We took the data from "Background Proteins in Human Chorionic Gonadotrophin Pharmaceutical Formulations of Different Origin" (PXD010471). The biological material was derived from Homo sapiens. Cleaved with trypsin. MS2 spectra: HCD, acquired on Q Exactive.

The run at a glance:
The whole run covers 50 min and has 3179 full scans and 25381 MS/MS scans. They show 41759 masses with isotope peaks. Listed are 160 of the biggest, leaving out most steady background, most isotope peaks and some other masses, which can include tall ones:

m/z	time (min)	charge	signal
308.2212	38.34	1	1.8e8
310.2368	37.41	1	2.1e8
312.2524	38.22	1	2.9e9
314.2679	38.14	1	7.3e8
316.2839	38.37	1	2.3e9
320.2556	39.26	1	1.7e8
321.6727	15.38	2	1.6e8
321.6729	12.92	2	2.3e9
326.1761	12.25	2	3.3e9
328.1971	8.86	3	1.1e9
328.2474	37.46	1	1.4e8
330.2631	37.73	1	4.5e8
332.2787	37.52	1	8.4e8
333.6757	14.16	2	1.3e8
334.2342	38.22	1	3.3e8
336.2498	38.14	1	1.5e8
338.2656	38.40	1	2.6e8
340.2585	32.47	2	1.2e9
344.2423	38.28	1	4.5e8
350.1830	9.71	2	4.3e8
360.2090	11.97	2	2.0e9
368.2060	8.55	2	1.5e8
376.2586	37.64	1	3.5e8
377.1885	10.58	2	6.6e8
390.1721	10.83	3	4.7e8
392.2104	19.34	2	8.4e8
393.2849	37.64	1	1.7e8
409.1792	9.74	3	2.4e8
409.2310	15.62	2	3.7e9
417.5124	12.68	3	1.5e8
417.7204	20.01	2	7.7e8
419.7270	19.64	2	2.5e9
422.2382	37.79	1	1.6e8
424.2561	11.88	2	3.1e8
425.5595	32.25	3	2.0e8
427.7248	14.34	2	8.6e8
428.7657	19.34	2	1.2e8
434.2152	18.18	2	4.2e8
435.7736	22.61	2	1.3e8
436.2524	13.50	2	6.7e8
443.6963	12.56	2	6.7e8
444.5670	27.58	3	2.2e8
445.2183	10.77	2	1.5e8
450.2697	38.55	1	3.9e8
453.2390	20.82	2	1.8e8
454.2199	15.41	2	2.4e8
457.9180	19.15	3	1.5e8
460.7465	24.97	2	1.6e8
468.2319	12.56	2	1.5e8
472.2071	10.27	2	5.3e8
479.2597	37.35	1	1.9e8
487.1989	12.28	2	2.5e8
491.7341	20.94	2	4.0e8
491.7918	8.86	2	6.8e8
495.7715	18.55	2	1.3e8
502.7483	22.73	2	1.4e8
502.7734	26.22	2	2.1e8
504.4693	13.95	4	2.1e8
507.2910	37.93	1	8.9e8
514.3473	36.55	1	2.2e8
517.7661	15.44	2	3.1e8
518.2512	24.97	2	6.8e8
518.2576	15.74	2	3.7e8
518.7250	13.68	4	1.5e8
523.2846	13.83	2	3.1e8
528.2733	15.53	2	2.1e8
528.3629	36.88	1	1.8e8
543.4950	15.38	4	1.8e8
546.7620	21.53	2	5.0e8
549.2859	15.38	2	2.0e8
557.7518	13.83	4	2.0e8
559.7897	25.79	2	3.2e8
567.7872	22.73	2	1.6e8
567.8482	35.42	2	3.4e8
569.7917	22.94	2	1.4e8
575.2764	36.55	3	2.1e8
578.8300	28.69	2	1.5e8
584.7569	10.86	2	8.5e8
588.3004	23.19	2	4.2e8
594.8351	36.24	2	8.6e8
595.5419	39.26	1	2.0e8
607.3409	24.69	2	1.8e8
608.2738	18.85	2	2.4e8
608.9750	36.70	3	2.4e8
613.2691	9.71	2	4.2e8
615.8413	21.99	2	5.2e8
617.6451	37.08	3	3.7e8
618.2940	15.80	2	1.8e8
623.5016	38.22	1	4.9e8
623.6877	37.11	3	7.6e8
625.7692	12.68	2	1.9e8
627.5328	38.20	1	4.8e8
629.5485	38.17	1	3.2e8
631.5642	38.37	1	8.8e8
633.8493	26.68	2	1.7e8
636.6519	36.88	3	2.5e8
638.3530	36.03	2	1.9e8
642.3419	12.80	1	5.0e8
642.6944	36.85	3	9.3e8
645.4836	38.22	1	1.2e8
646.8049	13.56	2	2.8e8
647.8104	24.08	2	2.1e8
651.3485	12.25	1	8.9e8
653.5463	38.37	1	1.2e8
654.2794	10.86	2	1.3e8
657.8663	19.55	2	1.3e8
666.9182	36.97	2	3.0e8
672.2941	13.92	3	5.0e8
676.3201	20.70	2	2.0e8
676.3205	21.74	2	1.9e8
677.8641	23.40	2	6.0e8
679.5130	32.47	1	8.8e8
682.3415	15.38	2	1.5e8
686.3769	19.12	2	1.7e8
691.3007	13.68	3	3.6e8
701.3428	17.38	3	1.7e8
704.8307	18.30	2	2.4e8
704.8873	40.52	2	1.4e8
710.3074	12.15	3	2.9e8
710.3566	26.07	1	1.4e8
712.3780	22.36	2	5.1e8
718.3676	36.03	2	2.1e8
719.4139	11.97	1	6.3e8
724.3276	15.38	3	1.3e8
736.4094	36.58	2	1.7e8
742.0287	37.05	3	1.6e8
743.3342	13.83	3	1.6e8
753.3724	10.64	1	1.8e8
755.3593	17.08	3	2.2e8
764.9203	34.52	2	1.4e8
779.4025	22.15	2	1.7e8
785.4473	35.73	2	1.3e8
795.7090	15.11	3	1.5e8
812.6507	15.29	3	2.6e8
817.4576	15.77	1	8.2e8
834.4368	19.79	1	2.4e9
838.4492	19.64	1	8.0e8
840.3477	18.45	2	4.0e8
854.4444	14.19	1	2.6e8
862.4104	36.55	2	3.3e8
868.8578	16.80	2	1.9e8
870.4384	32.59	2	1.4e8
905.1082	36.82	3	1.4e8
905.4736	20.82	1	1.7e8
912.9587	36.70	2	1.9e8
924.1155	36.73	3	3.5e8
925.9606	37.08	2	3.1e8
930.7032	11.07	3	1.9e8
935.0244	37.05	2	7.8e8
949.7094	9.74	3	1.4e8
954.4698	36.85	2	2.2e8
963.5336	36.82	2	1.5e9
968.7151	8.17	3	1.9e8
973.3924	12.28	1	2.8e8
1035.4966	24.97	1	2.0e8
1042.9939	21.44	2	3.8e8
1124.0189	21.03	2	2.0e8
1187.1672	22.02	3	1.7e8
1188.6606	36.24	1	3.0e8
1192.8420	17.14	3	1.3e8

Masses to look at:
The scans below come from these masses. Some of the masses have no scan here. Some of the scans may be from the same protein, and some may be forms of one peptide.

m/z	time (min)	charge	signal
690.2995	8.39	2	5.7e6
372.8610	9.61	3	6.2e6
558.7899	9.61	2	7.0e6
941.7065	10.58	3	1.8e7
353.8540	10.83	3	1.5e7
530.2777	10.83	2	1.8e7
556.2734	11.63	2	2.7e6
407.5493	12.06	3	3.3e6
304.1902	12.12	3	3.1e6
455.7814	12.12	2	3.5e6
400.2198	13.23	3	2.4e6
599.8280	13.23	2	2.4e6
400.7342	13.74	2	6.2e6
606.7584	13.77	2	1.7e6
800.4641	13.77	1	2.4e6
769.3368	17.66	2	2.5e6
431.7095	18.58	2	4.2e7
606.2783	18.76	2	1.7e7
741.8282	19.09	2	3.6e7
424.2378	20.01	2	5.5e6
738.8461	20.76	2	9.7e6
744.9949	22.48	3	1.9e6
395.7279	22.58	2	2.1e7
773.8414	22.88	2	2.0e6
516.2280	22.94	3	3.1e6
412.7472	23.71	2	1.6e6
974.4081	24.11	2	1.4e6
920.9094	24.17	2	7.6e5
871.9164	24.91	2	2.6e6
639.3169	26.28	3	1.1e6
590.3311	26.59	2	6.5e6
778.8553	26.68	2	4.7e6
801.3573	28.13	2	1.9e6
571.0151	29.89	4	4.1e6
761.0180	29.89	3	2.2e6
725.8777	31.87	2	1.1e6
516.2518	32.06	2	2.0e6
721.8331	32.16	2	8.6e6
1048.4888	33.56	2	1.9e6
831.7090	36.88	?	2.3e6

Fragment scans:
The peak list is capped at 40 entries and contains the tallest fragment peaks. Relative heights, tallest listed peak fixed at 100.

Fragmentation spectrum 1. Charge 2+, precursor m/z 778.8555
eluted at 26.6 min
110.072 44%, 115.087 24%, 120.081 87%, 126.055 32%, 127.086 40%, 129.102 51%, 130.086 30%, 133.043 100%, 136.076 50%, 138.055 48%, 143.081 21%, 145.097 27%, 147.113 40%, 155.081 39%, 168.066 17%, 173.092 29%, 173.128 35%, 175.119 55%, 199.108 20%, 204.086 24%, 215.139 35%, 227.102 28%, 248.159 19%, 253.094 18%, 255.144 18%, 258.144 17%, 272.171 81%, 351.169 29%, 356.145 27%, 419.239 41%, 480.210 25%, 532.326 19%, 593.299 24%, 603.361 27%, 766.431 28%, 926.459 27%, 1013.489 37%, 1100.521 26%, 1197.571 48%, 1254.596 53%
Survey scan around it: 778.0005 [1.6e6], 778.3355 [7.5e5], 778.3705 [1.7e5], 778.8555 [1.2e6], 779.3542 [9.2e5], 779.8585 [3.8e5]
Ion assignments: 175.119 (y1 +R); 272.171 (y2 +P); 419.239 (y3 +F); 532.326 (y4 +L); 603.361 (y5 +A); 766.431 (y6 +Y); 926.459 (y7 +C(cam)); 1013.489 (y8 +S); 1100.521 (y9 +S); 1197.571 (y10 +P); 1254.596 (y11 +G); 143.081 (b2 +AA); 255.144 (y2-NH3); 115.087 (a2); 127.086 (int GP-CO); 155.081 (int GP); 120.081 (immonium F); 133.043 (immonium C(cam)); 136.076 (immonium Y)
Leading candidate: AAC(cam)GPSSC(cam)YALFPR
Match probability: 99%
From: Endosialin (CD248, Q9HCU0)

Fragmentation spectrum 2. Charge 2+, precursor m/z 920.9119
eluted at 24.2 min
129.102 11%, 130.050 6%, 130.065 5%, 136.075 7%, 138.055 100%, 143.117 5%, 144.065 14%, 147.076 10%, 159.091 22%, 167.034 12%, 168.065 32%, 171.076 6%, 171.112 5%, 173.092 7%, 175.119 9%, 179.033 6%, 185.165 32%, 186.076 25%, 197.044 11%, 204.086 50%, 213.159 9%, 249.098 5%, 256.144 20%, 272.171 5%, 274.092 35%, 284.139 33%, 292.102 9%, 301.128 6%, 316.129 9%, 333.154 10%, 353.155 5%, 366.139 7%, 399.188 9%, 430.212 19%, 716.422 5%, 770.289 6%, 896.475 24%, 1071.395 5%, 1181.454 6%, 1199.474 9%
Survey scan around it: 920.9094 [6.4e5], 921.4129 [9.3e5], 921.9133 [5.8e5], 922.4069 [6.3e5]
Ion assignments: 147.076 (y1 +Q); 333.154 (y2 +W); 430.212 (y3 +P); 1199.474 (y9); 213.159 (b2 +IV); 130.050 (y1-NH3); 316.129 (y2-NH3); 185.165 (a2); 301.128 (int GGW); 353.155 (int QHS); 159.091 (immonium W)
Leading candidate: IVGGWEC(cam)EQHSQPWQ
Match probability: 80%
From: Kallikrein-1 (KLK1, P06870), if the peptide is right

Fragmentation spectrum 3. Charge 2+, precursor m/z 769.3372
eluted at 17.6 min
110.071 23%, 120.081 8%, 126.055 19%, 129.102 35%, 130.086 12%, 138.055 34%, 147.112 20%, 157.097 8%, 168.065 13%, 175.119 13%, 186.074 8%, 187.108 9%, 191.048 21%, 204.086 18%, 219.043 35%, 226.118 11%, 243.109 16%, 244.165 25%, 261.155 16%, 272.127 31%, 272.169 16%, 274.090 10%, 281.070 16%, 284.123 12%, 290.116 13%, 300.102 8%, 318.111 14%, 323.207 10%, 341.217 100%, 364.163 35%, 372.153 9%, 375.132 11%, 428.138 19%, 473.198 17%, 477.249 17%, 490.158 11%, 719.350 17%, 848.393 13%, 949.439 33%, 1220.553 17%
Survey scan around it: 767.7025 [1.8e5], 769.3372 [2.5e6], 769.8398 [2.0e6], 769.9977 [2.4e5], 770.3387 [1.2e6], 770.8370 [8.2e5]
Ion assignments: 147.112 (y1 +K); 261.155 (y2 +N); 364.163 (y3 +C); 477.249 (y4 +I); 719.350 (y6 +NQ); 848.393 (y7 +E); 949.439 (y8 +T); 1220.553 (y11 +GDV); 219.043 (b2 +DC); 318.111 (b3 +V); 375.132 (b4 +G); 490.158 (b5 +D); 129.102 (y1-H2O); 130.086 (y1-NH3); 300.102 (b3-H2O); 191.048 (a2); 290.116 (a3); 372.153 (int ENQ); 473.198 (int TENQ)
Leading candidate: DCVGDVTENQICNK
Match probability: 99%
From: Thrombospondin-1 (THBS1, P07996)

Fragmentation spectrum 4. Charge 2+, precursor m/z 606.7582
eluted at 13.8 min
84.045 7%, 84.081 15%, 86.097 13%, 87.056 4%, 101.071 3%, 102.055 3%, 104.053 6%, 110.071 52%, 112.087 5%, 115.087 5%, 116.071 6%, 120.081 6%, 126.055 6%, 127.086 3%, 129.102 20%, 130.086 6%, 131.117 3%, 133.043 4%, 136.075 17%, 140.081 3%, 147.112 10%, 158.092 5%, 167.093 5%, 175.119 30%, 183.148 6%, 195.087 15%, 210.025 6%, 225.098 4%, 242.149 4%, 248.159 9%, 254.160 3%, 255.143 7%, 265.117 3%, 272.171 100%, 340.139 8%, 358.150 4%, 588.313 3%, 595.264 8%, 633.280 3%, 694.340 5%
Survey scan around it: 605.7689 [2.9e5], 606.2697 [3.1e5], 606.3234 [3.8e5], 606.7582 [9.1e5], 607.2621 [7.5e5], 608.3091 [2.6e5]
Ion assignments: 147.112 (y1 +K); 248.159 (y2 +T); 195.087 (b2 +HG); 358.150 (b3 +Y); 633.280 (b6 +FGA); 129.102 (y1-H2O); 130.086 (y1-NH3); 340.139 (b3-H2O); 167.093 (a2); 84.081 (immonium K-NH3); 87.056 (immonium N); 110.071 (immonium H); 120.081 (immonium F); 136.075 (immonium Y)
Leading candidate: HGYFGANCDTK
Match probability: 99%
From: Scavenger receptor class F member 2 (SCARF2, Q96GP6)

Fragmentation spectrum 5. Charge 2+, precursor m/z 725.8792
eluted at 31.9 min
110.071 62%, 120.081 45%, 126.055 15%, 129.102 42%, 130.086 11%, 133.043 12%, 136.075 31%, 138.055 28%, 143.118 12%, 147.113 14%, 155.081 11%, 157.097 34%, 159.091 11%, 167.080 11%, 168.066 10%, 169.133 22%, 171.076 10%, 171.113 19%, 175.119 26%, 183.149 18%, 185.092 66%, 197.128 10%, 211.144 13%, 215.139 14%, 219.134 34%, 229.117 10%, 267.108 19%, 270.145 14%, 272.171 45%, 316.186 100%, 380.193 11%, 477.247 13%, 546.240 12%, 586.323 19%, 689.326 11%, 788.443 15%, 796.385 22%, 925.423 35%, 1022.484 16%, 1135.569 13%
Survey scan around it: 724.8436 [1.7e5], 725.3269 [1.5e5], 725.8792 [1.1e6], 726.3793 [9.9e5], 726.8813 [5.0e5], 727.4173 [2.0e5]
Ion assignments: 219.134 (y2 +SL); 316.186 (y3 +P); 546.240 (b5); 796.385 (b7 +LH); 925.423 (b8 +E); 1022.484 (b9 +P); 1135.569 (b10 +I); 171.076 (b2-H2O); 270.145 (b3-H2O); 380.193 (int ELH); 477.247 (int LHEP); 110.071 (immonium H)
Leading candidate: STVEELHEPIPSL
Match probability: 99%
From: Twisted gastrulation protein homolog 1 (TWSG1, Q9GZX9)

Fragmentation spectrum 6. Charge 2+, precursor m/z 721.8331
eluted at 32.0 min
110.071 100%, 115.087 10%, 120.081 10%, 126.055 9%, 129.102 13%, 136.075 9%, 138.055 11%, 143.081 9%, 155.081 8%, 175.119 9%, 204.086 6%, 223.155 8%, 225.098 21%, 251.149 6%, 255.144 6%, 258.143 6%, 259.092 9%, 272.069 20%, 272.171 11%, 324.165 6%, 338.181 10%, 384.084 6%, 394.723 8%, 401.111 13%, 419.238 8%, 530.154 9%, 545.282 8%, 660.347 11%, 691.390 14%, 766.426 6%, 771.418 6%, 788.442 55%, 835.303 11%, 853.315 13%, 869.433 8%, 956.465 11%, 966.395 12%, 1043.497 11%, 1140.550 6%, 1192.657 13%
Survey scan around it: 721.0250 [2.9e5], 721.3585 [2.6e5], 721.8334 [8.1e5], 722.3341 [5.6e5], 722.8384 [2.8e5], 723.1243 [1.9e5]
Relative to scan 1, this peptide measures about 114.04 Da lighter. Recurring here: that scan's b2, y1, y2, y3 and y6. Shifted by that mass: scan 1's y11 to 1140.550 (y10 here).
Ion assignments: 175.119 (y1 +R); 272.171 (y2 +P); 419.238 (y3 +F); 766.426 (y6 +YAL); 869.433 (y7 +C); 956.465 (y8 +S); 1043.497 (y9 +S); 1140.550 (y10 +P); 143.081 (b2 +AA); 255.144 (y2-NH3); 115.087 (a2); 120.081 (immonium F); 136.075 (immonium Y)
Leading candidate: AACGPSSCYALFPR
Match probability: 99%
From: Endosialin (CD248, Q9HCU0)

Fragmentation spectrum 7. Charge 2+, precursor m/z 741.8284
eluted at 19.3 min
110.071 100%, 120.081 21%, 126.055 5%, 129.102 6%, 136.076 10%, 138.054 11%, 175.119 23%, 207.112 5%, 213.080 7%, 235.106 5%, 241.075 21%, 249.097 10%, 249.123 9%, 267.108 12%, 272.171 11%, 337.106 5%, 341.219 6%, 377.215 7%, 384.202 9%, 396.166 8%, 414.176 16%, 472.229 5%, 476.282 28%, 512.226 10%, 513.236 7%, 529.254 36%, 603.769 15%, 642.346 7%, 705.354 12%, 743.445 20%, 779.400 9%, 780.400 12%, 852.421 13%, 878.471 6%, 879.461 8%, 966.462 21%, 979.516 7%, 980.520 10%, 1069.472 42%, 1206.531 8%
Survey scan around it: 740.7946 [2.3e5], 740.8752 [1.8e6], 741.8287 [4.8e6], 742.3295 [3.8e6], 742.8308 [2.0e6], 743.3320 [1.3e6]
Ion assignments: 175.119 (y1 +R); 377.215 (y3 +TT); 476.282 (y4 +V); 705.354 (y6 +ND); 852.421 (y7 +F); 966.462 (y8 +N); 1069.472 (y9 +C); 1206.531 (y10 +H); 603.769 (y10++); 414.176 (b3 +FEH); 396.166 (b3-H2O); 249.123 (a2); 213.080 (int HC-CO); 241.075 (int HC); 249.097 (int EH-H2O); 267.108 (int EH); 110.071 (immonium H); 120.081 (immonium F)
Leading candidate: FEHCNFNDVTTR
Match probability: 99%
From: CD59 glycoprotein (CD59, P13987)

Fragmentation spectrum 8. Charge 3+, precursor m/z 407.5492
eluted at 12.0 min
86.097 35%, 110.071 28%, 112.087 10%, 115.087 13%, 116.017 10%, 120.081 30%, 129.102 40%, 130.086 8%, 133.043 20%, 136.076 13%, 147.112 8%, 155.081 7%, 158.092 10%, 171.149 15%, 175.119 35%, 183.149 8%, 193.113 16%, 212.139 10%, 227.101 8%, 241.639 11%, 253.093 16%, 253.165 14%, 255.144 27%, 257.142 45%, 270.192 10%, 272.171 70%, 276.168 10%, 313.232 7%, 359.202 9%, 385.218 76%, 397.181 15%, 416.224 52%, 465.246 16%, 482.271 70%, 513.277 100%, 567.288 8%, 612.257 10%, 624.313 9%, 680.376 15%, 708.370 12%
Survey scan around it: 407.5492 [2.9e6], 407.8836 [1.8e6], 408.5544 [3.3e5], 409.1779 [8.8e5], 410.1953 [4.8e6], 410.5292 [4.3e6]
Ion assignments: 175.119 (y1 +R); 272.171 (y2 +P); 359.202 (y3 +S); 416.224 (y4 +G); 513.277 (y5 +P); 257.142 (y5++); 270.192 (b2 +LR); 385.218 (b3 +D); 193.113 (b3++); 482.271 (b4 +P); 241.639 (b4++); 708.370 (b6 +PE); 158.092 (y1-NH3); 255.144 (y2-NH3); 624.313 (y6-H2O); 253.165 (b2-NH3); 465.246 (b4-NH3); 680.376 (a6); 155.081 (int PG); 227.101 (int PE); 86.097 (immonium L/I); 112.087 (immonium R-NH3)
Leading candidate: LRDPPEPGSPR
Match probability: 99%
From: Macrophage colony-stimulating factor 1 (CSF1, P09603)

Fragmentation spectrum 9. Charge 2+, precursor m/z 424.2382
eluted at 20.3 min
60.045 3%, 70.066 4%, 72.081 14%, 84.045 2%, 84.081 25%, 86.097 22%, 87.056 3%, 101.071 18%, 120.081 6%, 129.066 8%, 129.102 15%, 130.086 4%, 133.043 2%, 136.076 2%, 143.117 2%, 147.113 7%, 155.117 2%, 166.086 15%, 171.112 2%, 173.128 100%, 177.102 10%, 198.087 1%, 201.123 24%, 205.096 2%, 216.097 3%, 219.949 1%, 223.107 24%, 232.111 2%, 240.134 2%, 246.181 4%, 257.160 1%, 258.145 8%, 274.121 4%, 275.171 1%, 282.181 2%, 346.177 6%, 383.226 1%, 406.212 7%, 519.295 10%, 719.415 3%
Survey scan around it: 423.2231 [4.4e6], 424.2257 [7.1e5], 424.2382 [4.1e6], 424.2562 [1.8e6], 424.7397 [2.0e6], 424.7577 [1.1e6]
Ion assignments: 147.113 (y1 +K); 246.181 (y2 +V); 406.212 (y3 +C(cam)); 519.295 (y4 +L); 719.415 (y6 +SL); 129.066 (b2 +GA); 216.097 (b3 +S); 129.102 (y1-H2O); 130.086 (y1-NH3); 198.087 (b3-H2O); 101.071 (a2); 60.045 (immonium S); 72.081 (immonium V); 84.081 (immonium K-NH3); 86.097 (immonium L/I); 133.043 (immonium C(cam))
Leading candidate: GASLLC(cam)VK
Match probability: 99%
From: Endosialin (CD248, Q9HCU0)

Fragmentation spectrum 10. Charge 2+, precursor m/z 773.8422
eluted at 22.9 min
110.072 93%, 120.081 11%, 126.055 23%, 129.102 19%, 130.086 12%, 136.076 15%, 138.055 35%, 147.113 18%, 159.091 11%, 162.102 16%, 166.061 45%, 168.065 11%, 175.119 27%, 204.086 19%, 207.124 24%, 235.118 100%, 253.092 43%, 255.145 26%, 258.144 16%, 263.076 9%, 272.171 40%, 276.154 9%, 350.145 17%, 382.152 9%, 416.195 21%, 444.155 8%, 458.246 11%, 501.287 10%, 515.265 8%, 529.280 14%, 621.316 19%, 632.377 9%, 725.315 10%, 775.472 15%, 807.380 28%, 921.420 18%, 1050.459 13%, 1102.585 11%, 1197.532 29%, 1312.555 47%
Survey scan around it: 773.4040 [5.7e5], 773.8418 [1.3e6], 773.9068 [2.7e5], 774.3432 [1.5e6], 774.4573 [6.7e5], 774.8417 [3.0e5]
Ion assignments: 175.119 (y1 +R); 272.171 (y2 +P); 458.246 (y3 +W); 621.316 (y4 +Y); 807.380 (y6 +GE); 921.420 (y7 +N); 1050.459 (y8 +E); 1197.532 (y9 +F); 1312.555 (y10 +D); 725.315 (y11++ +H); 235.118 (b2 +PH); 350.145 (b3 +D); 255.145 (y2-NH3); 207.124 (a2); 253.092 (int HD); 110.072 (immonium H); 120.081 (immonium F); 136.076 (immonium Y); 159.091 (immonium W)
Leading candidate: PHDFENGEYWPR
Match probability: 99%
From: Complement factor B (CFB, P00751)

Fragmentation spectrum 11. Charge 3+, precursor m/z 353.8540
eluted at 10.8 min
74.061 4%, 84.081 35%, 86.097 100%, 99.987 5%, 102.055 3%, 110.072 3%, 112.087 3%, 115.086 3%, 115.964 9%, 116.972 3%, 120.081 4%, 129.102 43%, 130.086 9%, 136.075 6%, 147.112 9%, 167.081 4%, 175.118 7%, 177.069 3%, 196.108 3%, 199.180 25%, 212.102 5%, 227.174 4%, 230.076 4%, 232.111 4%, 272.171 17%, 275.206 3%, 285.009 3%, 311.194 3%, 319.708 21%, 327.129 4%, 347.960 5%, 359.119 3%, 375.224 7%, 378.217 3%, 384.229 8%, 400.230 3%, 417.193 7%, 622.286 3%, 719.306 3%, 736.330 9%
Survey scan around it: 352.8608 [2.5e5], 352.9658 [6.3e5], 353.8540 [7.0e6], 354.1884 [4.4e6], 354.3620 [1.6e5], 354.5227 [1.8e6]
Ion assignments: 147.112 (y1 +K); 74.061 (y1++); 275.206 (y2 +K); 378.217 (y3 +C); 622.286 (y5 +DE); 736.330 (y6 +N); 417.193 (y7++ +P); 227.174 (b2 +IL); 129.102 (y1-H2O); 130.086 (y1-NH3); 719.306 (y6-NH3); 199.180 (a2); 212.102 (int PN); 230.076 (int ND); 232.111 (int CK); 327.129 (int PND); 359.119 (int NDE); 84.081 (immonium K-NH3); 86.097 (immonium L/I); 102.055 (immonium E)
Leading candidate: ILPNDECKK
Match probability: 99%
From: Kallikrein-1 (KLK1, P06870)

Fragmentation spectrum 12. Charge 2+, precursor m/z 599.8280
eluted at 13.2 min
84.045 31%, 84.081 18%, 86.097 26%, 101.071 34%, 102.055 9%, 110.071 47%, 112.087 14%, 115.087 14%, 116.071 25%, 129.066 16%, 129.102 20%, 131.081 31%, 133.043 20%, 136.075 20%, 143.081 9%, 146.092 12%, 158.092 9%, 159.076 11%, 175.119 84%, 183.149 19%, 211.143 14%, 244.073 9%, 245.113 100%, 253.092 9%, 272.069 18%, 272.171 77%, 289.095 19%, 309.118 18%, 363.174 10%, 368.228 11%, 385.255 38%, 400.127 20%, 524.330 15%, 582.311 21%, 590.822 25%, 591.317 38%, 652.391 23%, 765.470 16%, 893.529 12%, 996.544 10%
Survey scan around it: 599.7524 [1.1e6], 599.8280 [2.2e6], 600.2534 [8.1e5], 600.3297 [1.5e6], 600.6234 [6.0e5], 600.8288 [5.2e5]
Ion assignments: 175.119 (y1 +R); 385.255 (y3 +PL); 289.095 (b2 +QC(cam)); 158.092 (y1-NH3); 368.228 (y3-NH3); 524.330 (y4-NH3); 652.391 (y5-NH3); 765.470 (y6-NH3); 893.529 (y7-NH3); 272.069 (b2-NH3); 400.127 (b3-NH3); 101.071 (a1); 590.822 (prec-H2O++); 591.317 (prec-NH3++); 84.045 (immonium Q-NH3); 86.097 (immonium L/I); 112.087 (immonium R-NH3); 133.043 (immonium C(cam))
Leading candidate: QC(cam)QLQRPLR
Match probability: 90%
From: Endosialin (CD248, Q9HCU0)

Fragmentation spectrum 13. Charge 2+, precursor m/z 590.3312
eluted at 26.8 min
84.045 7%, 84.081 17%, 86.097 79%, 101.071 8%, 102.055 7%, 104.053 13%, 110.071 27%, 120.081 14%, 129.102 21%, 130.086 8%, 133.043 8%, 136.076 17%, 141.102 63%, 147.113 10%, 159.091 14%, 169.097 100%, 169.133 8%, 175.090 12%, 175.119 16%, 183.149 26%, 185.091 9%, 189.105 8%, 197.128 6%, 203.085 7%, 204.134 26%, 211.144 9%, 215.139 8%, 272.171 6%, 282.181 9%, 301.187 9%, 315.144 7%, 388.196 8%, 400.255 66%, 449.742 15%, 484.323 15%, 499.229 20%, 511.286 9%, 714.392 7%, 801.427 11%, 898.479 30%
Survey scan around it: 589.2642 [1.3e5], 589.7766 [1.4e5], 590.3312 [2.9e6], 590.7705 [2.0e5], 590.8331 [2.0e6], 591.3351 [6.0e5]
Ion assignments: 147.113 (y1 +K); 204.134 (y2 +G); 400.255 (y4 +PV); 714.392 (y6 +WQ); 801.427 (y7 +S); 898.479 (y8 +P); 449.742 (y8++); 169.097 (b2 +AP); 282.181 (b3 +L); 129.102 (y1-H2O); 130.086 (y1-NH3); 511.286 (y5-NH3); 141.102 (a2); 169.133 (int PV-CO); 183.149 (int PL-CO); 185.091 (int PS); 197.128 (int PV); 211.144 (int PL); 315.144 (int WQ); 499.229 (int PSWQ); 84.045 (immonium Q-NH3); 84.081 (immonium K-NH3); 86.097 (immonium L/I); 101.071 (immonium Q); 159.091 (immonium W)
Leading candidate: APLPSWQPVGK
Match probability: 99%
From: Intercellular adhesion molecule 1 (ICAM1, P05362)

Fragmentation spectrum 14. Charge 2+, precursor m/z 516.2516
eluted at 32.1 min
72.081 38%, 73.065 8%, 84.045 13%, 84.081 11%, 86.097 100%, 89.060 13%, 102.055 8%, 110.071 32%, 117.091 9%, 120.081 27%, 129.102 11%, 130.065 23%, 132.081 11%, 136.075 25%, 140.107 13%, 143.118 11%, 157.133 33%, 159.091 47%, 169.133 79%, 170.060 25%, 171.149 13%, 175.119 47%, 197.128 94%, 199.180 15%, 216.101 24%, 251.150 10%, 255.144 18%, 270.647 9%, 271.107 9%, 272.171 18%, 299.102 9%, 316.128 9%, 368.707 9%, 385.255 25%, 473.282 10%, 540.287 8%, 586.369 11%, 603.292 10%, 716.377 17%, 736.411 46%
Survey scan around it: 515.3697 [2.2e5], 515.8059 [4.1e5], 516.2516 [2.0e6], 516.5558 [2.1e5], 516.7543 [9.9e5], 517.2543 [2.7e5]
Ion assignments: 175.119 (y1 +R); 272.171 (y2 +P); 385.255 (y3 +I); 603.292 (y5 +CD); 716.377 (y6 +L); 316.128 (b2 +WE); 255.144 (y2-NH3); 84.045 (immonium E-H2O); 86.097 (immonium L/I); 102.055 (immonium E); 159.091 (immonium W)
Leading candidate: WELCDIPR
Match probability: 99%
From: Plasminogen (PLG, P00747)

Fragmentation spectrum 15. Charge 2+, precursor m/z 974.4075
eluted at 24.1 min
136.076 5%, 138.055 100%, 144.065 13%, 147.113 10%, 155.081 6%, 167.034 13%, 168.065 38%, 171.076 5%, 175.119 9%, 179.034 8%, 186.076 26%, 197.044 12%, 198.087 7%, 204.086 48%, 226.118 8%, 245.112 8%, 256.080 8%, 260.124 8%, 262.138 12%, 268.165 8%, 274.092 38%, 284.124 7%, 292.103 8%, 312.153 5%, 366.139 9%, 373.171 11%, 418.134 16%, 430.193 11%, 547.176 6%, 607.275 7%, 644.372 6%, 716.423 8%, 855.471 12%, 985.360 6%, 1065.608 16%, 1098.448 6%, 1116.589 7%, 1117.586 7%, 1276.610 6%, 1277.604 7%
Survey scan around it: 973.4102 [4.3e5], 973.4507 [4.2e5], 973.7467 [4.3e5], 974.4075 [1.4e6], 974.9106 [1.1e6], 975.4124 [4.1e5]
Ion assignments: 147.113 (y1 +K); 262.138 (y2 +D); 607.275 (y5 +CLE); 985.360 (b10); 1098.448 (b11 +I); 245.112 (y2-NH3); 373.171 (y3-H2O); 198.087 (b3-H2O)
Leading candidate: ASGLGDHCEDINECLEDK
Match probability: 90%
From: Latent-transforming growth factor beta-binding protein 1 (LTBP1, Q14766)

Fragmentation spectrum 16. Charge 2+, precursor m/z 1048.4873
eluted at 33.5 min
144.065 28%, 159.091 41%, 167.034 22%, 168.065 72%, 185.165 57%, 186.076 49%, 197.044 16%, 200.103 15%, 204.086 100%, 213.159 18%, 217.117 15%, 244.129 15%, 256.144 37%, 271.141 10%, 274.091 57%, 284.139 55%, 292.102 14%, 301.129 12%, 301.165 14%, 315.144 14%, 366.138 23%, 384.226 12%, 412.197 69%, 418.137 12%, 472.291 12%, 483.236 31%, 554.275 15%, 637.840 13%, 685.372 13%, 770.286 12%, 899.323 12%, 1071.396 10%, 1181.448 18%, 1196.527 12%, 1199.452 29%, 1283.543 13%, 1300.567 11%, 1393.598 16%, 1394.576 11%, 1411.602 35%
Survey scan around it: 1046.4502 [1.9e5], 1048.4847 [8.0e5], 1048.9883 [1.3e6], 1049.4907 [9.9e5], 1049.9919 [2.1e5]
Ion assignments: 213.159 (b2 +IV); 1283.543 (b11); 1411.602 (b12 +Q); 384.226 (y4-H2O); 1393.598 (b12-H2O); 1394.576 (b12-NH3); 185.165 (a2); 271.141 (int QAA); 301.129 (int GGW); 412.197 (int QPW); 418.137 (int C(cam)EQ); 483.236 (int PWQA); 159.091 (immonium W)
Leading candidate: IVGGWEC(cam)EQHSQPWQAAL
Match probability: 60%
From: Kallikrein-1 (KLK1, P06870), if the peptide is right

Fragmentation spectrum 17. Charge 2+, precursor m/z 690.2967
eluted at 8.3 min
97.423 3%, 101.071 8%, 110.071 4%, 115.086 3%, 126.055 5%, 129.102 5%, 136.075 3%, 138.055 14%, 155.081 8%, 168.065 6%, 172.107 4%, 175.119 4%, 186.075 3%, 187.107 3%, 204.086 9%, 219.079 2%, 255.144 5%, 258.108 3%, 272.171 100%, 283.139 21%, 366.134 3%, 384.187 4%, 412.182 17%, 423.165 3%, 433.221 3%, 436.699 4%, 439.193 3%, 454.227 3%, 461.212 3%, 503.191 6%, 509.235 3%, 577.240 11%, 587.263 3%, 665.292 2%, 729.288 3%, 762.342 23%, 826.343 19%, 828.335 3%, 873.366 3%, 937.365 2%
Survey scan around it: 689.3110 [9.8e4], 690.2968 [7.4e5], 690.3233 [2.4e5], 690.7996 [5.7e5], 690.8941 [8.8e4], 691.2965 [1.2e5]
Ion assignments: 366.134 (y3 +M(ox)AE); 503.191 (y4 +H); 729.288 (y6 +PE); 826.343 (y7 +P); 439.193 (y4-CH4SO); 665.292 (y6-CH4SO); 762.342 (y7-CH4SO); 937.365 (y8-H2O); 115.086 (a2); 101.071 (immonium Q); 110.071 (immonium H)
Leading candidate: AAPGQEPPEHM(ox)AE
Match probability: 70%
From: Sulfhydryl oxidase 1 (QSOX1, O00391), if the peptide is right

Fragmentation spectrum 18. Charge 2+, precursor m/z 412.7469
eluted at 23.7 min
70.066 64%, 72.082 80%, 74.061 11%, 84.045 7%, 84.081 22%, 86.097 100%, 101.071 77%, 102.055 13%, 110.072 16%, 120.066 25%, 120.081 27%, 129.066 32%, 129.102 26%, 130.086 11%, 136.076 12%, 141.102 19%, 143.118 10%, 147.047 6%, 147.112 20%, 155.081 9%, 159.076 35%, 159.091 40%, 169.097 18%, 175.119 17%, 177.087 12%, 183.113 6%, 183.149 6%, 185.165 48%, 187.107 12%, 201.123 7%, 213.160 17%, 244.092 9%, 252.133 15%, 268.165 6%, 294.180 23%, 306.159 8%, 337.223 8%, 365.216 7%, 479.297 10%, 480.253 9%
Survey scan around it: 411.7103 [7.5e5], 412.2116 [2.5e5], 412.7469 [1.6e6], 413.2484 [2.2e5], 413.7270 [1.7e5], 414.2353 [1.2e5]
Ion assignments: 120.066 (y1 +T); 177.087 (y2 +G); 213.160 (b2 +VI); 102.055 (y1-H2O); 159.076 (y2-H2O); 185.165 (a2); 141.102 (int AP-CO); 155.081 (int PG); 169.097 (int AP); 252.133 (int PPG); 268.165 (int PGL); 365.216 (int PPGL); 70.066 (immonium P); 72.082 (immonium V); 74.061 (immonium T); 86.097 (immonium L/I)
Leading candidate: VIAPPGLGT
Match probability: 40%
From: Pregnancy-specific beta-1-glycoprotein 11 (PSG11, Q9UQ72), if the peptide is right

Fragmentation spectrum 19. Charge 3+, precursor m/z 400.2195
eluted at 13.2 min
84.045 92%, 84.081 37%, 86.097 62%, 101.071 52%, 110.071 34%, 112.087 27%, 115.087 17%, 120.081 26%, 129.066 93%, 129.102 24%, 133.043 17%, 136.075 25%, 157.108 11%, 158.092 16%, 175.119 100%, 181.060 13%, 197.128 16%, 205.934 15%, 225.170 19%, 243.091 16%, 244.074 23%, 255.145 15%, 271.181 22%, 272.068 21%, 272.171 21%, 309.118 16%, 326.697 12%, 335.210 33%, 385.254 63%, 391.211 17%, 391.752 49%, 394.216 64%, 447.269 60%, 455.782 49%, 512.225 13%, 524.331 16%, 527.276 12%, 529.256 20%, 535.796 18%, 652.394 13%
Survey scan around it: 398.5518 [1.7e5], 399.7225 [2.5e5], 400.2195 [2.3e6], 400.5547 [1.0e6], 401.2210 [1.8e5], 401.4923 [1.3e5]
Ion assignments: 175.119 (y1 +R); 385.254 (y3 +PL); 271.181 (y4++ +R); 335.210 (y5++ +Q); 391.752 (y6++ +L); 455.782 (y7++ +Q); 535.796 (y8++ +C(cam)); 157.108 (y1-H2O); 158.092 (y1-NH3); 524.331 (y4-NH3); 326.697 (y5-NH3++); 447.269 (y7-NH3++); 272.068 (b2-NH3); 512.225 (b4-H2O); 101.071 (a1); 394.216 (prec-H2O+++); 84.045 (immonium Q-NH3); 86.097 (immonium L/I); 112.087 (immonium R-NH3); 133.043 (immonium C(cam))
Leading candidate: QC(cam)QLQRPLR
Match probability: 99%
From: Endosialin (CD248, Q9HCU0)

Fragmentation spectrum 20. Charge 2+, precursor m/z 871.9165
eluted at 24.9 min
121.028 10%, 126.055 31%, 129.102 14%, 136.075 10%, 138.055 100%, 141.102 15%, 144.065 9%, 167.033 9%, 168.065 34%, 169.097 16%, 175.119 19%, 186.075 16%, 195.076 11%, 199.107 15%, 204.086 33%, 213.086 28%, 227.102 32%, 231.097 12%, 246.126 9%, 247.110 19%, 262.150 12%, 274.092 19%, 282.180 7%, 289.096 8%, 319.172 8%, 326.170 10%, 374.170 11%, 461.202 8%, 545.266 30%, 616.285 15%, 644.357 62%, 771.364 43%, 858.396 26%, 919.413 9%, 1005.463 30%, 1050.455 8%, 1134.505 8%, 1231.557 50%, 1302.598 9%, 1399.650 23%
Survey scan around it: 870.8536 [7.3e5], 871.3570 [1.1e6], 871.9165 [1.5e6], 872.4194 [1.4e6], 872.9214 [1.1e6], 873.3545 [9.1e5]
Ion assignments: 175.119 (y1 +R); 319.172 (y3 +SG); 545.266 (y5 +PE); 771.364 (y7 +PE); 858.396 (y8 +S); 1005.463 (y9 +F); 1134.505 (y10 +E); 1231.557 (y11 +P); 616.285 (y11++); 1302.598 (y12 +A); 1399.650 (y13 +P); 231.097 (b2 +ET); 213.086 (b2-H2O); 326.170 (b3-H2O); 282.180 (int LPA); 374.170 (int PEF); 461.202 (int PEFS)
Leading candidate: ETLPAPEFSPEPESGR
Match probability: 99%
From: Alpha-1B-glycoprotein (A1BG, P04217)

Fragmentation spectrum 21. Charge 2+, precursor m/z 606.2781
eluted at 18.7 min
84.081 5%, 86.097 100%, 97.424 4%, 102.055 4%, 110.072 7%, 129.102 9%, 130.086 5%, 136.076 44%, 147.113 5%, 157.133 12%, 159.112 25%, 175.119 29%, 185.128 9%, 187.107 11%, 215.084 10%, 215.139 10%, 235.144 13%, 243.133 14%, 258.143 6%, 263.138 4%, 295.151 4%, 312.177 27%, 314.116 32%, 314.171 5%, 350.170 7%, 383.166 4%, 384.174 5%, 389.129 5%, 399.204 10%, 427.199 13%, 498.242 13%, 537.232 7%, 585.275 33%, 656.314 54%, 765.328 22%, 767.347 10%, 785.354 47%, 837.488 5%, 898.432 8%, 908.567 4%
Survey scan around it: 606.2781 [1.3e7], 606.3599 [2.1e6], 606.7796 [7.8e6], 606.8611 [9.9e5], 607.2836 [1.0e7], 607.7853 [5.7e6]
Ion assignments: 175.119 (y1 +R); 312.177 (y2 +H); 498.242 (y4 +GE); 585.275 (y5 +S); 656.314 (y6 +A); 785.354 (y7 +E); 898.432 (y8 +L); 314.116 (b3 +C(pyrocam)VA); 427.199 (b4 +L); 295.151 (y2-NH3); 767.347 (y7-H2O); 384.174 (y7-H2O++); 215.084 (a2); 399.204 (a4); 157.133 (int AL-CO); 185.128 (int AL); 215.139 (int LE-CO); 243.133 (int LE); 314.171 (int ALE); 86.097 (immonium L/I); 102.055 (immonium E); 110.072 (immonium H)
Leading candidate: C(pyrocam)VALEASGEHR
Match probability: 70%
From: Endosialin (CD248, Q9HCU0), if the peptide is right

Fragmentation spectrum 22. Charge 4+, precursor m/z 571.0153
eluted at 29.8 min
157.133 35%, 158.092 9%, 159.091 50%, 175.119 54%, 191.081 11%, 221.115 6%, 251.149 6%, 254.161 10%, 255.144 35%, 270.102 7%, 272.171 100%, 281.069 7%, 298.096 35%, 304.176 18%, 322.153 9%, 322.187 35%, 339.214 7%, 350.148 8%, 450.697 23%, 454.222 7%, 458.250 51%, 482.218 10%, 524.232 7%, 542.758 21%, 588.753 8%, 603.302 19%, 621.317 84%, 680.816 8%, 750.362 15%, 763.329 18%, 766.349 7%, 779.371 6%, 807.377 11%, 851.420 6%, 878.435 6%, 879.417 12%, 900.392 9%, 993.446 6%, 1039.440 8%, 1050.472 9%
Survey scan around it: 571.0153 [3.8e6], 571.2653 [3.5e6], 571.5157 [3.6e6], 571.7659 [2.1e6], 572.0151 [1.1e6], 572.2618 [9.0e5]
Against scan 10, this peptide measures about 734.36 Da heavier. Recurring here: scan 10's y1, y2, y3, y4, y6 and y8.
Ion assignments: 175.119 (y1 +R); 272.171 (y2 +P); 458.250 (y3 +W); 621.317 (y4 +Y); 750.362 (y5 +E); 807.377 (y6 +G); 1050.472 (y8 +EN); 322.187 (b3 +AIH); 482.218 (b4 +C(cam)); 542.758 (b9++); 680.816 (b11++ +FE); 766.349 (b13++ +NG); 158.092 (y1-NH3); 254.161 (y2-H2O); 255.144 (y2-NH3); 221.115 (y3-NH3++); 603.302 (y4-H2O); 304.176 (b3-H2O); 157.133 (a2); 454.222 (a4); 251.149 (int IH); 270.102 (int HC(cam)-CO); 298.096 (int HC(cam)); 322.153 (int YW-CO); 350.148 (int YW); 159.091 (immonium W)
Leading candidate: AIHC(cam)PRPHDFENGEYWPR
Match probability: 99%
From: Complement factor B (CFB, P00751)

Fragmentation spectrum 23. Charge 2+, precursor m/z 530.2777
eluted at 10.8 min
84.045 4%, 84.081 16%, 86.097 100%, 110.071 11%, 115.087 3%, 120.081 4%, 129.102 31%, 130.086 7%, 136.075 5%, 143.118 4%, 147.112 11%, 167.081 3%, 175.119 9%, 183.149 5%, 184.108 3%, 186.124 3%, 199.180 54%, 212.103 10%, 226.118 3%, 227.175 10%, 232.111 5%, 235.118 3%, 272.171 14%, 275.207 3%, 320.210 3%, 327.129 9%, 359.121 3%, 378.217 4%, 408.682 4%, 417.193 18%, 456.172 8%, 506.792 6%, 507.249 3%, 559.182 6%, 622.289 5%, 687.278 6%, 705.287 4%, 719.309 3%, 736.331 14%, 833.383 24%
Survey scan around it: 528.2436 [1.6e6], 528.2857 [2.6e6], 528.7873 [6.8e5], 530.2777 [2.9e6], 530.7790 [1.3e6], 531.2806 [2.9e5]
Same neutral mass as scan 11, at another charge and at about the same time. The peaks in common include that scan's b2, y1, y2, y3, y5, y6 and y7++.
Ion assignments: 147.112 (y1 +K); 275.207 (y2 +K); 378.217 (y3 +C); 622.289 (y5 +DE); 736.331 (y6 +N); 833.383 (y7 +P); 417.193 (y7++); 227.175 (b2 +IL); 129.102 (y1-H2O); 130.086 (y1-NH3); 719.309 (y6-NH3); 408.682 (y7-NH3++); 199.180 (a2); 184.108 (int PN-CO); 212.103 (int PN); 232.111 (int CK); 327.129 (int PND); 359.121 (int NDE); 456.172 (int PNDE); 559.182 (int PNDEC); 687.278 (int PNDECK); 84.045 (immonium E-H2O); 84.081 (immonium K-NH3); 86.097 (immonium L/I)
Leading candidate: ILPNDECKK
Match probability: 99%
From: Kallikrein-1 (KLK1, P06870)

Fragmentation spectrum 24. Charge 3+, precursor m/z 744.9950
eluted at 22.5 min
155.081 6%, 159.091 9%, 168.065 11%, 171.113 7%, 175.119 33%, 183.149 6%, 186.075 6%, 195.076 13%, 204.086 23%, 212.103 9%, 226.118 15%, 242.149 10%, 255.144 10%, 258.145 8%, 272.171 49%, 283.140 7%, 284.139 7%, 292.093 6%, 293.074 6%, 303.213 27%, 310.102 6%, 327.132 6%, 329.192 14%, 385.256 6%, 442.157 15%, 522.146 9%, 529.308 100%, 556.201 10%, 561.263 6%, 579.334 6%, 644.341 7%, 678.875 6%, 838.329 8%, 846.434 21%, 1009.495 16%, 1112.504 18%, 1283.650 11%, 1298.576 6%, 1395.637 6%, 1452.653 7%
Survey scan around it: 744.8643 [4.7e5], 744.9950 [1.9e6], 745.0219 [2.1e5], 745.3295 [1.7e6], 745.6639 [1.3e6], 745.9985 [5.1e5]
Ion assignments: 175.119 (y1 +R); 303.213 (y2 +K); 529.308 (y4 +PE); 644.341 (y5 +D); 846.434 (y7 +TT); 1009.495 (y8 +Y); 1112.504 (y9 +C); 1298.576 (y10 +W); 1395.637 (y11 +P); 1452.653 (y12 +G); 212.103 (b2 +NP); 327.132 (b3 +D); 556.201 (b5 +ND); 838.329 (b8 +PQG); 195.076 (b2-NH3); 310.102 (b3-NH3); 155.081 (int GP); 226.118 (int PQ); 258.145 (int EK); 283.140 (int PQG); 284.139 (int PW); 442.157 (int PDND); 159.091 (immonium W)
Leading candidate: NPDNDPQGPWCYTTDPEKR
Match probability: 99%
From: Plasminogen (PLG, P00747)

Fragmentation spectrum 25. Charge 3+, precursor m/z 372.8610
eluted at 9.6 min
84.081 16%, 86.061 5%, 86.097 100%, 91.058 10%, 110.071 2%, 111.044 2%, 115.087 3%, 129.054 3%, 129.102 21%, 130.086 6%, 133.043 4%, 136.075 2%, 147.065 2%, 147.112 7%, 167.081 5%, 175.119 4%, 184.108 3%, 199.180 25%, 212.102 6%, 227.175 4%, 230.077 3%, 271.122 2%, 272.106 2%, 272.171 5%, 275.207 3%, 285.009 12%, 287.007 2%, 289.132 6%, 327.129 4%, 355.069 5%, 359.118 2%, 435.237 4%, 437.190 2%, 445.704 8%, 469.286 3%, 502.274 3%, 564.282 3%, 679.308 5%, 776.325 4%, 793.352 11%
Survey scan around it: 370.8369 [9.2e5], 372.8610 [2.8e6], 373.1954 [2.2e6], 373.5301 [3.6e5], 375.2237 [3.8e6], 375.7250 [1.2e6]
Compared with scan 23, the neutral mass is about 57.02 Da heavier. Recurring here: scan 23's b2, y1 and y2. Moved by the same mass, divided by the ion's charge: that scan's y3 to 435.237, y5 to 679.308, y6 to 793.352, y7++ to 445.704.
Ion assignments: 147.112 (y1 +K); 275.207 (y2 +K); 435.237 (y3 +C(cam)); 564.282 (y4 +E); 679.308 (y5 +D); 793.352 (y6 +N); 445.704 (y7++ +P); 227.175 (b2 +IL); 129.102 (y1-H2O); 130.086 (y1-NH3); 776.325 (y6-NH3); 437.190 (y7-NH3++); 199.180 (a2); 184.108 (int PN-CO); 212.102 (int PN); 230.077 (int ND); 289.132 (int C(cam)K); 327.129 (int PND); 359.118 (int NDE); 84.081 (immonium K-NH3); 86.097 (immonium L/I); 133.043 (immonium C(cam))
Leading candidate: ILPNDEC(cam)KK
Match probability: 99%
From: Kallikrein-1 (KLK1, P06870)

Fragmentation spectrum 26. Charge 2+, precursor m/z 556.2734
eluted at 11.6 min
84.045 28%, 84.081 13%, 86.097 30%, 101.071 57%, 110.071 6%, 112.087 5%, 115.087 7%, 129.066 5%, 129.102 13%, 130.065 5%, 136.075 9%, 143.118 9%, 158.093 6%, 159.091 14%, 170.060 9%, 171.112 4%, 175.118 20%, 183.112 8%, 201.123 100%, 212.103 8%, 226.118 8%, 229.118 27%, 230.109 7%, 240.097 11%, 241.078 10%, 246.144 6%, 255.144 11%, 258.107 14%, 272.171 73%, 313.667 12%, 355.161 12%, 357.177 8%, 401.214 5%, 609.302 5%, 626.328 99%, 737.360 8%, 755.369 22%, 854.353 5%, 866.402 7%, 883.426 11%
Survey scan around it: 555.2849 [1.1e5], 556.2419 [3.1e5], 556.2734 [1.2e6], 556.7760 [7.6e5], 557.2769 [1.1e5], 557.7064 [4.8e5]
Ion assignments: 175.118 (y1 +R); 272.171 (y2 +P); 401.214 (y3 +E); 626.328 (y5 +PQ); 313.667 (y5++); 755.369 (y6 +E); 883.426 (y7 +Q); 229.118 (b2 +DL); 357.177 (b3 +Q); 158.093 (y1-NH3); 255.144 (y2-NH3); 609.302 (y5-NH3); 737.360 (y6-H2O); 866.402 (y7-NH3); 201.123 (a2); 226.118 (int PQ); 240.097 (int QE-H2O); 258.107 (int QE); 355.161 (int QEP); 84.045 (immonium E-H2O); 86.097 (immonium L/I); 101.071 (immonium Q); 112.087 (immonium R-NH3)
Leading candidate: DLQEPQEPR
Match probability: 99%
From: Guanylin (GUCA2A, Q02747)

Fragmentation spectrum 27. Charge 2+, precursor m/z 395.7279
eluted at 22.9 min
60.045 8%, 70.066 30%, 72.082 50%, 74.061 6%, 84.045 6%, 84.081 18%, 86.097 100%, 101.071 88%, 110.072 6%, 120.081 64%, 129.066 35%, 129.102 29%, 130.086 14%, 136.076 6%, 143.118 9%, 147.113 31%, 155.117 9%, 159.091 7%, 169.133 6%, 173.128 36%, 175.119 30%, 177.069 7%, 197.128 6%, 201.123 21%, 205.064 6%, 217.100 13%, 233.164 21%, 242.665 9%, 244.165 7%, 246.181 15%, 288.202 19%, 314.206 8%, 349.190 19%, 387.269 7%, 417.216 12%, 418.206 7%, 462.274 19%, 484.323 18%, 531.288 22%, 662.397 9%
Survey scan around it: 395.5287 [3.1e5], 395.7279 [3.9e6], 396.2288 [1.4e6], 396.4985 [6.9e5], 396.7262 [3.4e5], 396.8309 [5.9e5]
Against scan 9, the neutral mass is about 57.02 Da lighter. The peaks in common include that scan's b2, y1 and y2. Moved by the same mass: that scan's y3 to 349.190, y4 to 462.274.
Ion assignments: 147.113 (y1 +K); 246.181 (y2 +V); 349.190 (y3 +C); 462.274 (y4 +L); 129.066 (b2 +GA); 129.102 (y1-H2O); 130.086 (y1-NH3); 101.071 (a2); 173.128 (int SL-CO); 201.123 (int SL); 217.100 (int LC); 314.206 (int SLL); 417.216 (int SLLC); 60.045 (immonium S); 72.082 (immonium V); 84.081 (immonium K-NH3); 86.097 (immonium L/I)
Leading candidate: GASLLCVK
Match probability: 99%
From: Endosialin (CD248, Q9HCU0)

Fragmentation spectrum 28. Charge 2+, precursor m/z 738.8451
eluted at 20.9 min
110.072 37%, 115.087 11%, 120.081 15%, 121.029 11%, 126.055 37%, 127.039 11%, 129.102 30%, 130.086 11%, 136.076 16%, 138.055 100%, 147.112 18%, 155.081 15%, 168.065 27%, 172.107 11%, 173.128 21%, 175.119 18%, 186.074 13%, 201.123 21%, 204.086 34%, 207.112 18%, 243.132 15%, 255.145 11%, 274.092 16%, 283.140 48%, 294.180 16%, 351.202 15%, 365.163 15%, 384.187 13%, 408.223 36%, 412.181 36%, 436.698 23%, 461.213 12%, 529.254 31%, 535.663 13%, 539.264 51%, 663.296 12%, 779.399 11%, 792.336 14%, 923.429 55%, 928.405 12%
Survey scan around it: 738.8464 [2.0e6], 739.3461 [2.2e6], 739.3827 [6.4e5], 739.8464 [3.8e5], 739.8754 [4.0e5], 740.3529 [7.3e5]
Ion assignments: 923.429 (y8); 243.132 (y2-H2O); 115.087 (a2); 110.072 (immonium H)
Leading candidate: AAPGQEPPEHMAEL
Match probability: 60%
Also possible: PVTQAGMRWC(cam)DR (prob. 5%)
From: Sulfhydryl oxidase 1 (QSOX1, O00391), if the peptide is right

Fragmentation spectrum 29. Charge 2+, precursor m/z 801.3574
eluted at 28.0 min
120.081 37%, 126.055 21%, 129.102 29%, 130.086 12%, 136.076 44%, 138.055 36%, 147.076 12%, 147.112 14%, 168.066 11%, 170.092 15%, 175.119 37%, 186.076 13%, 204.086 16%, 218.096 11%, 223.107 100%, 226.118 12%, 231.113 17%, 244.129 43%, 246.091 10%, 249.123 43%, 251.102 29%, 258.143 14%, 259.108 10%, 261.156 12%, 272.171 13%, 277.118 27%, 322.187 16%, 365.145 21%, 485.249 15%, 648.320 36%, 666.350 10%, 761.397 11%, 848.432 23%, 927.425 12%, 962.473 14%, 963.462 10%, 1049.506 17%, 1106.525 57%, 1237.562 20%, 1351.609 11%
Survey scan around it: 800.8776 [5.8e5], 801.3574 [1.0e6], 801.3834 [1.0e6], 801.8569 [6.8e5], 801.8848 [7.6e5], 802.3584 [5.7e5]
Ion assignments: 175.119 (y1 +R); 322.187 (y2 +F); 485.249 (y3 +Y); 648.320 (y4 +Y); 761.397 (y5 +I); 848.432 (y6 +S); 962.473 (y7 +N); 1049.506 (y8 +S); 1106.525 (y9 +G); 1237.562 (y10 +M); 1351.609 (y11 +N); 251.102 (b2 +SY); 365.145 (b3 +N); 223.107 (a2); 218.096 (int NM-CO); 246.091 (int NM); 120.081 (immonium F); 136.076 (immonium Y)
Leading candidate: SYNMGSNSIYYFR
Match probability: 99%
From: Cystatin-M (CST6, Q15828)

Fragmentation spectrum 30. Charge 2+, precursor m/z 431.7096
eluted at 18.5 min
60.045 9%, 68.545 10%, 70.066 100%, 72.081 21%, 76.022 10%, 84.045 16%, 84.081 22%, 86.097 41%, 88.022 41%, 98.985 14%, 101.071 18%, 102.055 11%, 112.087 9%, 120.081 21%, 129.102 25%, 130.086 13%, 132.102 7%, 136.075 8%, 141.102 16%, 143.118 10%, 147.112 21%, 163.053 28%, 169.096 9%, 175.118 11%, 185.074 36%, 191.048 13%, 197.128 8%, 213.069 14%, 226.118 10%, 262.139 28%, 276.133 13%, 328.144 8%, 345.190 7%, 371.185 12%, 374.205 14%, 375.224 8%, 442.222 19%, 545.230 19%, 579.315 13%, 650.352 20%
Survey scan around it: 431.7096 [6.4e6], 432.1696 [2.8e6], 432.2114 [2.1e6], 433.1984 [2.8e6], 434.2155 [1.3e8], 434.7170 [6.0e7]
Ion assignments: 147.112 (y1 +K); 442.222 (b4); 129.102 (y1-H2O); 130.086 (y1-NH3); 101.071 (a1); 84.045 (immonium E-H2O); 84.081 (immonium K-NH3); 86.097 (immonium L/I); 102.055 (immonium E)
Leading candidate: QIEAC(cam)NK
Match probability: 30%
From: Reversion-inducing cysteine-rich protein with Kazal motifs (RECK, O95980), if the peptide is right

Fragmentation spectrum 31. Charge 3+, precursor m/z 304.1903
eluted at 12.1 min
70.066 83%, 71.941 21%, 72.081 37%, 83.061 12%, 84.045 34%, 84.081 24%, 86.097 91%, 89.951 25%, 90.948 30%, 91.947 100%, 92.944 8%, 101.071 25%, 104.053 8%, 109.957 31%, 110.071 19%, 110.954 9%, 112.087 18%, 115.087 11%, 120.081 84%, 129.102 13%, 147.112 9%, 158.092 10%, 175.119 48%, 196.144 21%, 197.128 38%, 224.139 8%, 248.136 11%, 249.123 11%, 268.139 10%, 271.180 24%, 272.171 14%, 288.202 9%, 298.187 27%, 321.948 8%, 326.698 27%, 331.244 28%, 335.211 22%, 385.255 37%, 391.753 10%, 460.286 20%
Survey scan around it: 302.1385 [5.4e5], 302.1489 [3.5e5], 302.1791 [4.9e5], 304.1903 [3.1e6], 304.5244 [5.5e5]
Relative to scan 19, the neutral mass is about 288.09 Da lighter. Shared peaks include scan 19's y1, y3, y4++, y5++ and y6++.
Ion assignments: 175.119 (y1 +R); 288.202 (y2 +L); 385.255 (y3 +P); 271.180 (y4++ +R); 335.211 (y5++ +Q); 391.753 (y6++ +L); 158.092 (y1-NH3); 326.698 (y5-NH3++); 224.139 (b2-H2O); 101.071 (a1); 298.187 (prec-H2O+++); 70.066 (immonium P); 84.045 (immonium Q-NH3); 86.097 (immonium L/I); 112.087 (immonium R-NH3)
Leading candidate: QLQRPLR
Match probability: 99%
From: Endosialin (CD248, Q9HCU0)

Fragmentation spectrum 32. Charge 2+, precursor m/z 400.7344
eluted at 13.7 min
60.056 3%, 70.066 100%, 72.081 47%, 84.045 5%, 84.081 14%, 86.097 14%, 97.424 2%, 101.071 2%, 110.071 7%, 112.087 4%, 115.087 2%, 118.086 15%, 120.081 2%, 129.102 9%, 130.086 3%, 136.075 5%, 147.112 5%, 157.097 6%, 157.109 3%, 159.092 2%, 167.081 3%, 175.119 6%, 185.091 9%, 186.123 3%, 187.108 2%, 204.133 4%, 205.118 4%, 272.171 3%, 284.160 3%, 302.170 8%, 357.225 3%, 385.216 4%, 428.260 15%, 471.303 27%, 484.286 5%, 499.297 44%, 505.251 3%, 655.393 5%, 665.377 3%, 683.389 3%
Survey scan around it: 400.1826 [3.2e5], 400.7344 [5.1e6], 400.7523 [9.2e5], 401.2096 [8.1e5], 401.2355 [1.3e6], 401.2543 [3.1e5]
Ion assignments: 118.086 (y1 +V); 205.118 (y2 +S); 302.170 (y3 +P); 357.225 (b3 +RTV); 428.260 (b4 +A); 499.297 (b5 +A); 683.389 (b7 +PS); 187.108 (y2-H2O); 284.160 (y3-H2O); 665.377 (b7-H2O); 471.303 (a5); 655.393 (a7); 157.097 (int PS-CO); 167.081 (int PS-H2O); 185.091 (int PS); 70.066 (immonium P); 72.081 (immonium V); 112.087 (immonium R-NH3)
Leading candidate: RTVAAPSV
Match probability: 98%
From: Immunoglobulin kappa constant (IGKC, P01834)

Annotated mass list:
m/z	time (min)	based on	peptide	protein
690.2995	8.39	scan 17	AAPGQEPPEHM(ox)AE (uncertain)	QSOX1, if the peptide is right
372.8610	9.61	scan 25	ILPNDEC(cam)KK	KLK1
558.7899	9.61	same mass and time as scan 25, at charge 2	ILPNDEC(cam)KK	KLK1
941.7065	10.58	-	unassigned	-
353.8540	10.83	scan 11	ILPNDECKK	KLK1
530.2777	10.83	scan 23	ILPNDECKK	KLK1
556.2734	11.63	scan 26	DLQEPQEPR	GUCA2A
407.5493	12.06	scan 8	LRDPPEPGSPR	CSF1
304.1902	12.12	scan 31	QLQRPLR	CD248
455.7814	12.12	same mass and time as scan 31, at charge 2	QLQRPLR	CD248
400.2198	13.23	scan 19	QC(cam)QLQRPLR	CD248
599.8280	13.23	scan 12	QC(cam)QLQRPLR	CD248
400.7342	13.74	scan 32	RTVAAPSV	IGKC
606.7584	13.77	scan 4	HGYFGANCDTK	SCARF2
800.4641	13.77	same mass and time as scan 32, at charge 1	RTVAAPSV	IGKC
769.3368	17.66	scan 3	DCVGDVTENQICNK	THBS1
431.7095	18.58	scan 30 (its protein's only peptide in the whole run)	QIEAC(cam)NK (only a guess)	RECK, if the peptide is right (rests on one peptide)
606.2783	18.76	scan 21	C(pyrocam)VALEASGEHR (uncertain)	CD248, if the peptide is right
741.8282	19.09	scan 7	FEHCNFNDVTTR	CD59
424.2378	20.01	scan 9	GASLLC(cam)VK	CD248
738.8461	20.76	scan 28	AAPGQEPPEHMAEL (uncertain)	QSOX1, if the peptide is right
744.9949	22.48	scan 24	NPDNDPQGPWCYTTDPEKR	PLG
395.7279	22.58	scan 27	GASLLCVK	CD248
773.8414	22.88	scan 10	PHDFENGEYWPR	CFB
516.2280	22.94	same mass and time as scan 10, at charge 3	PHDFENGEYWPR	CFB
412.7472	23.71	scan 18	VIAPPGLGT (only a guess)	PSG11, if the peptide is right
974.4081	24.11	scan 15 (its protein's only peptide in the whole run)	ASGLGDHCEDINECLEDK	LTBP1 (rests on one peptide)
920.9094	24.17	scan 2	IVGGWEC(cam)EQHSQPWQ (uncertain)	KLK1, if the peptide is right
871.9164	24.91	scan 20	ETLPAPEFSPEPESGR	A1BG
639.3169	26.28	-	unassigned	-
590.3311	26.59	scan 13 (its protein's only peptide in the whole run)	APLPSWQPVGK	ICAM1 (rests on one peptide)
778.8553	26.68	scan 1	AAC(cam)GPSSC(cam)YALFPR	CD248
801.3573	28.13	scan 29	SYNMGSNSIYYFR	CST6
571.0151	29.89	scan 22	AIHC(cam)PRPHDFENGEYWPR	CFB
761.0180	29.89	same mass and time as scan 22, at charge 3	AIHC(cam)PRPHDFENGEYWPR	CFB
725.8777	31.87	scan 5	STVEELHEPIPSL	TWSG1
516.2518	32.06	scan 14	WELCDIPR	PLG
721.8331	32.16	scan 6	AACGPSSCYALFPR	CD248
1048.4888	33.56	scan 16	IVGGWEC(cam)EQHSQPWQAAL (uncertain)	KLK1, if the peptide is right
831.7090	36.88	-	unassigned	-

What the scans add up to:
- Scans 1, 6, 9, 12, 19, 27 and 31: 4 peptides of Endosialin (CD248, Q9HCU0). These scans cover residues 27-40, 93-101 and 208-215 of its 757 residues. Scan 21 may belong here too.
- Scans 10 and 22: 2 peptides of Complement factor B (CFB, P00751). These scans cover residues 100-117 of its 764 residues.
- Scans 14 and 24: 2 peptides of Plasminogen (PLG, P00747). These scans cover residues 154-172 and 254-261 of its 810 residues.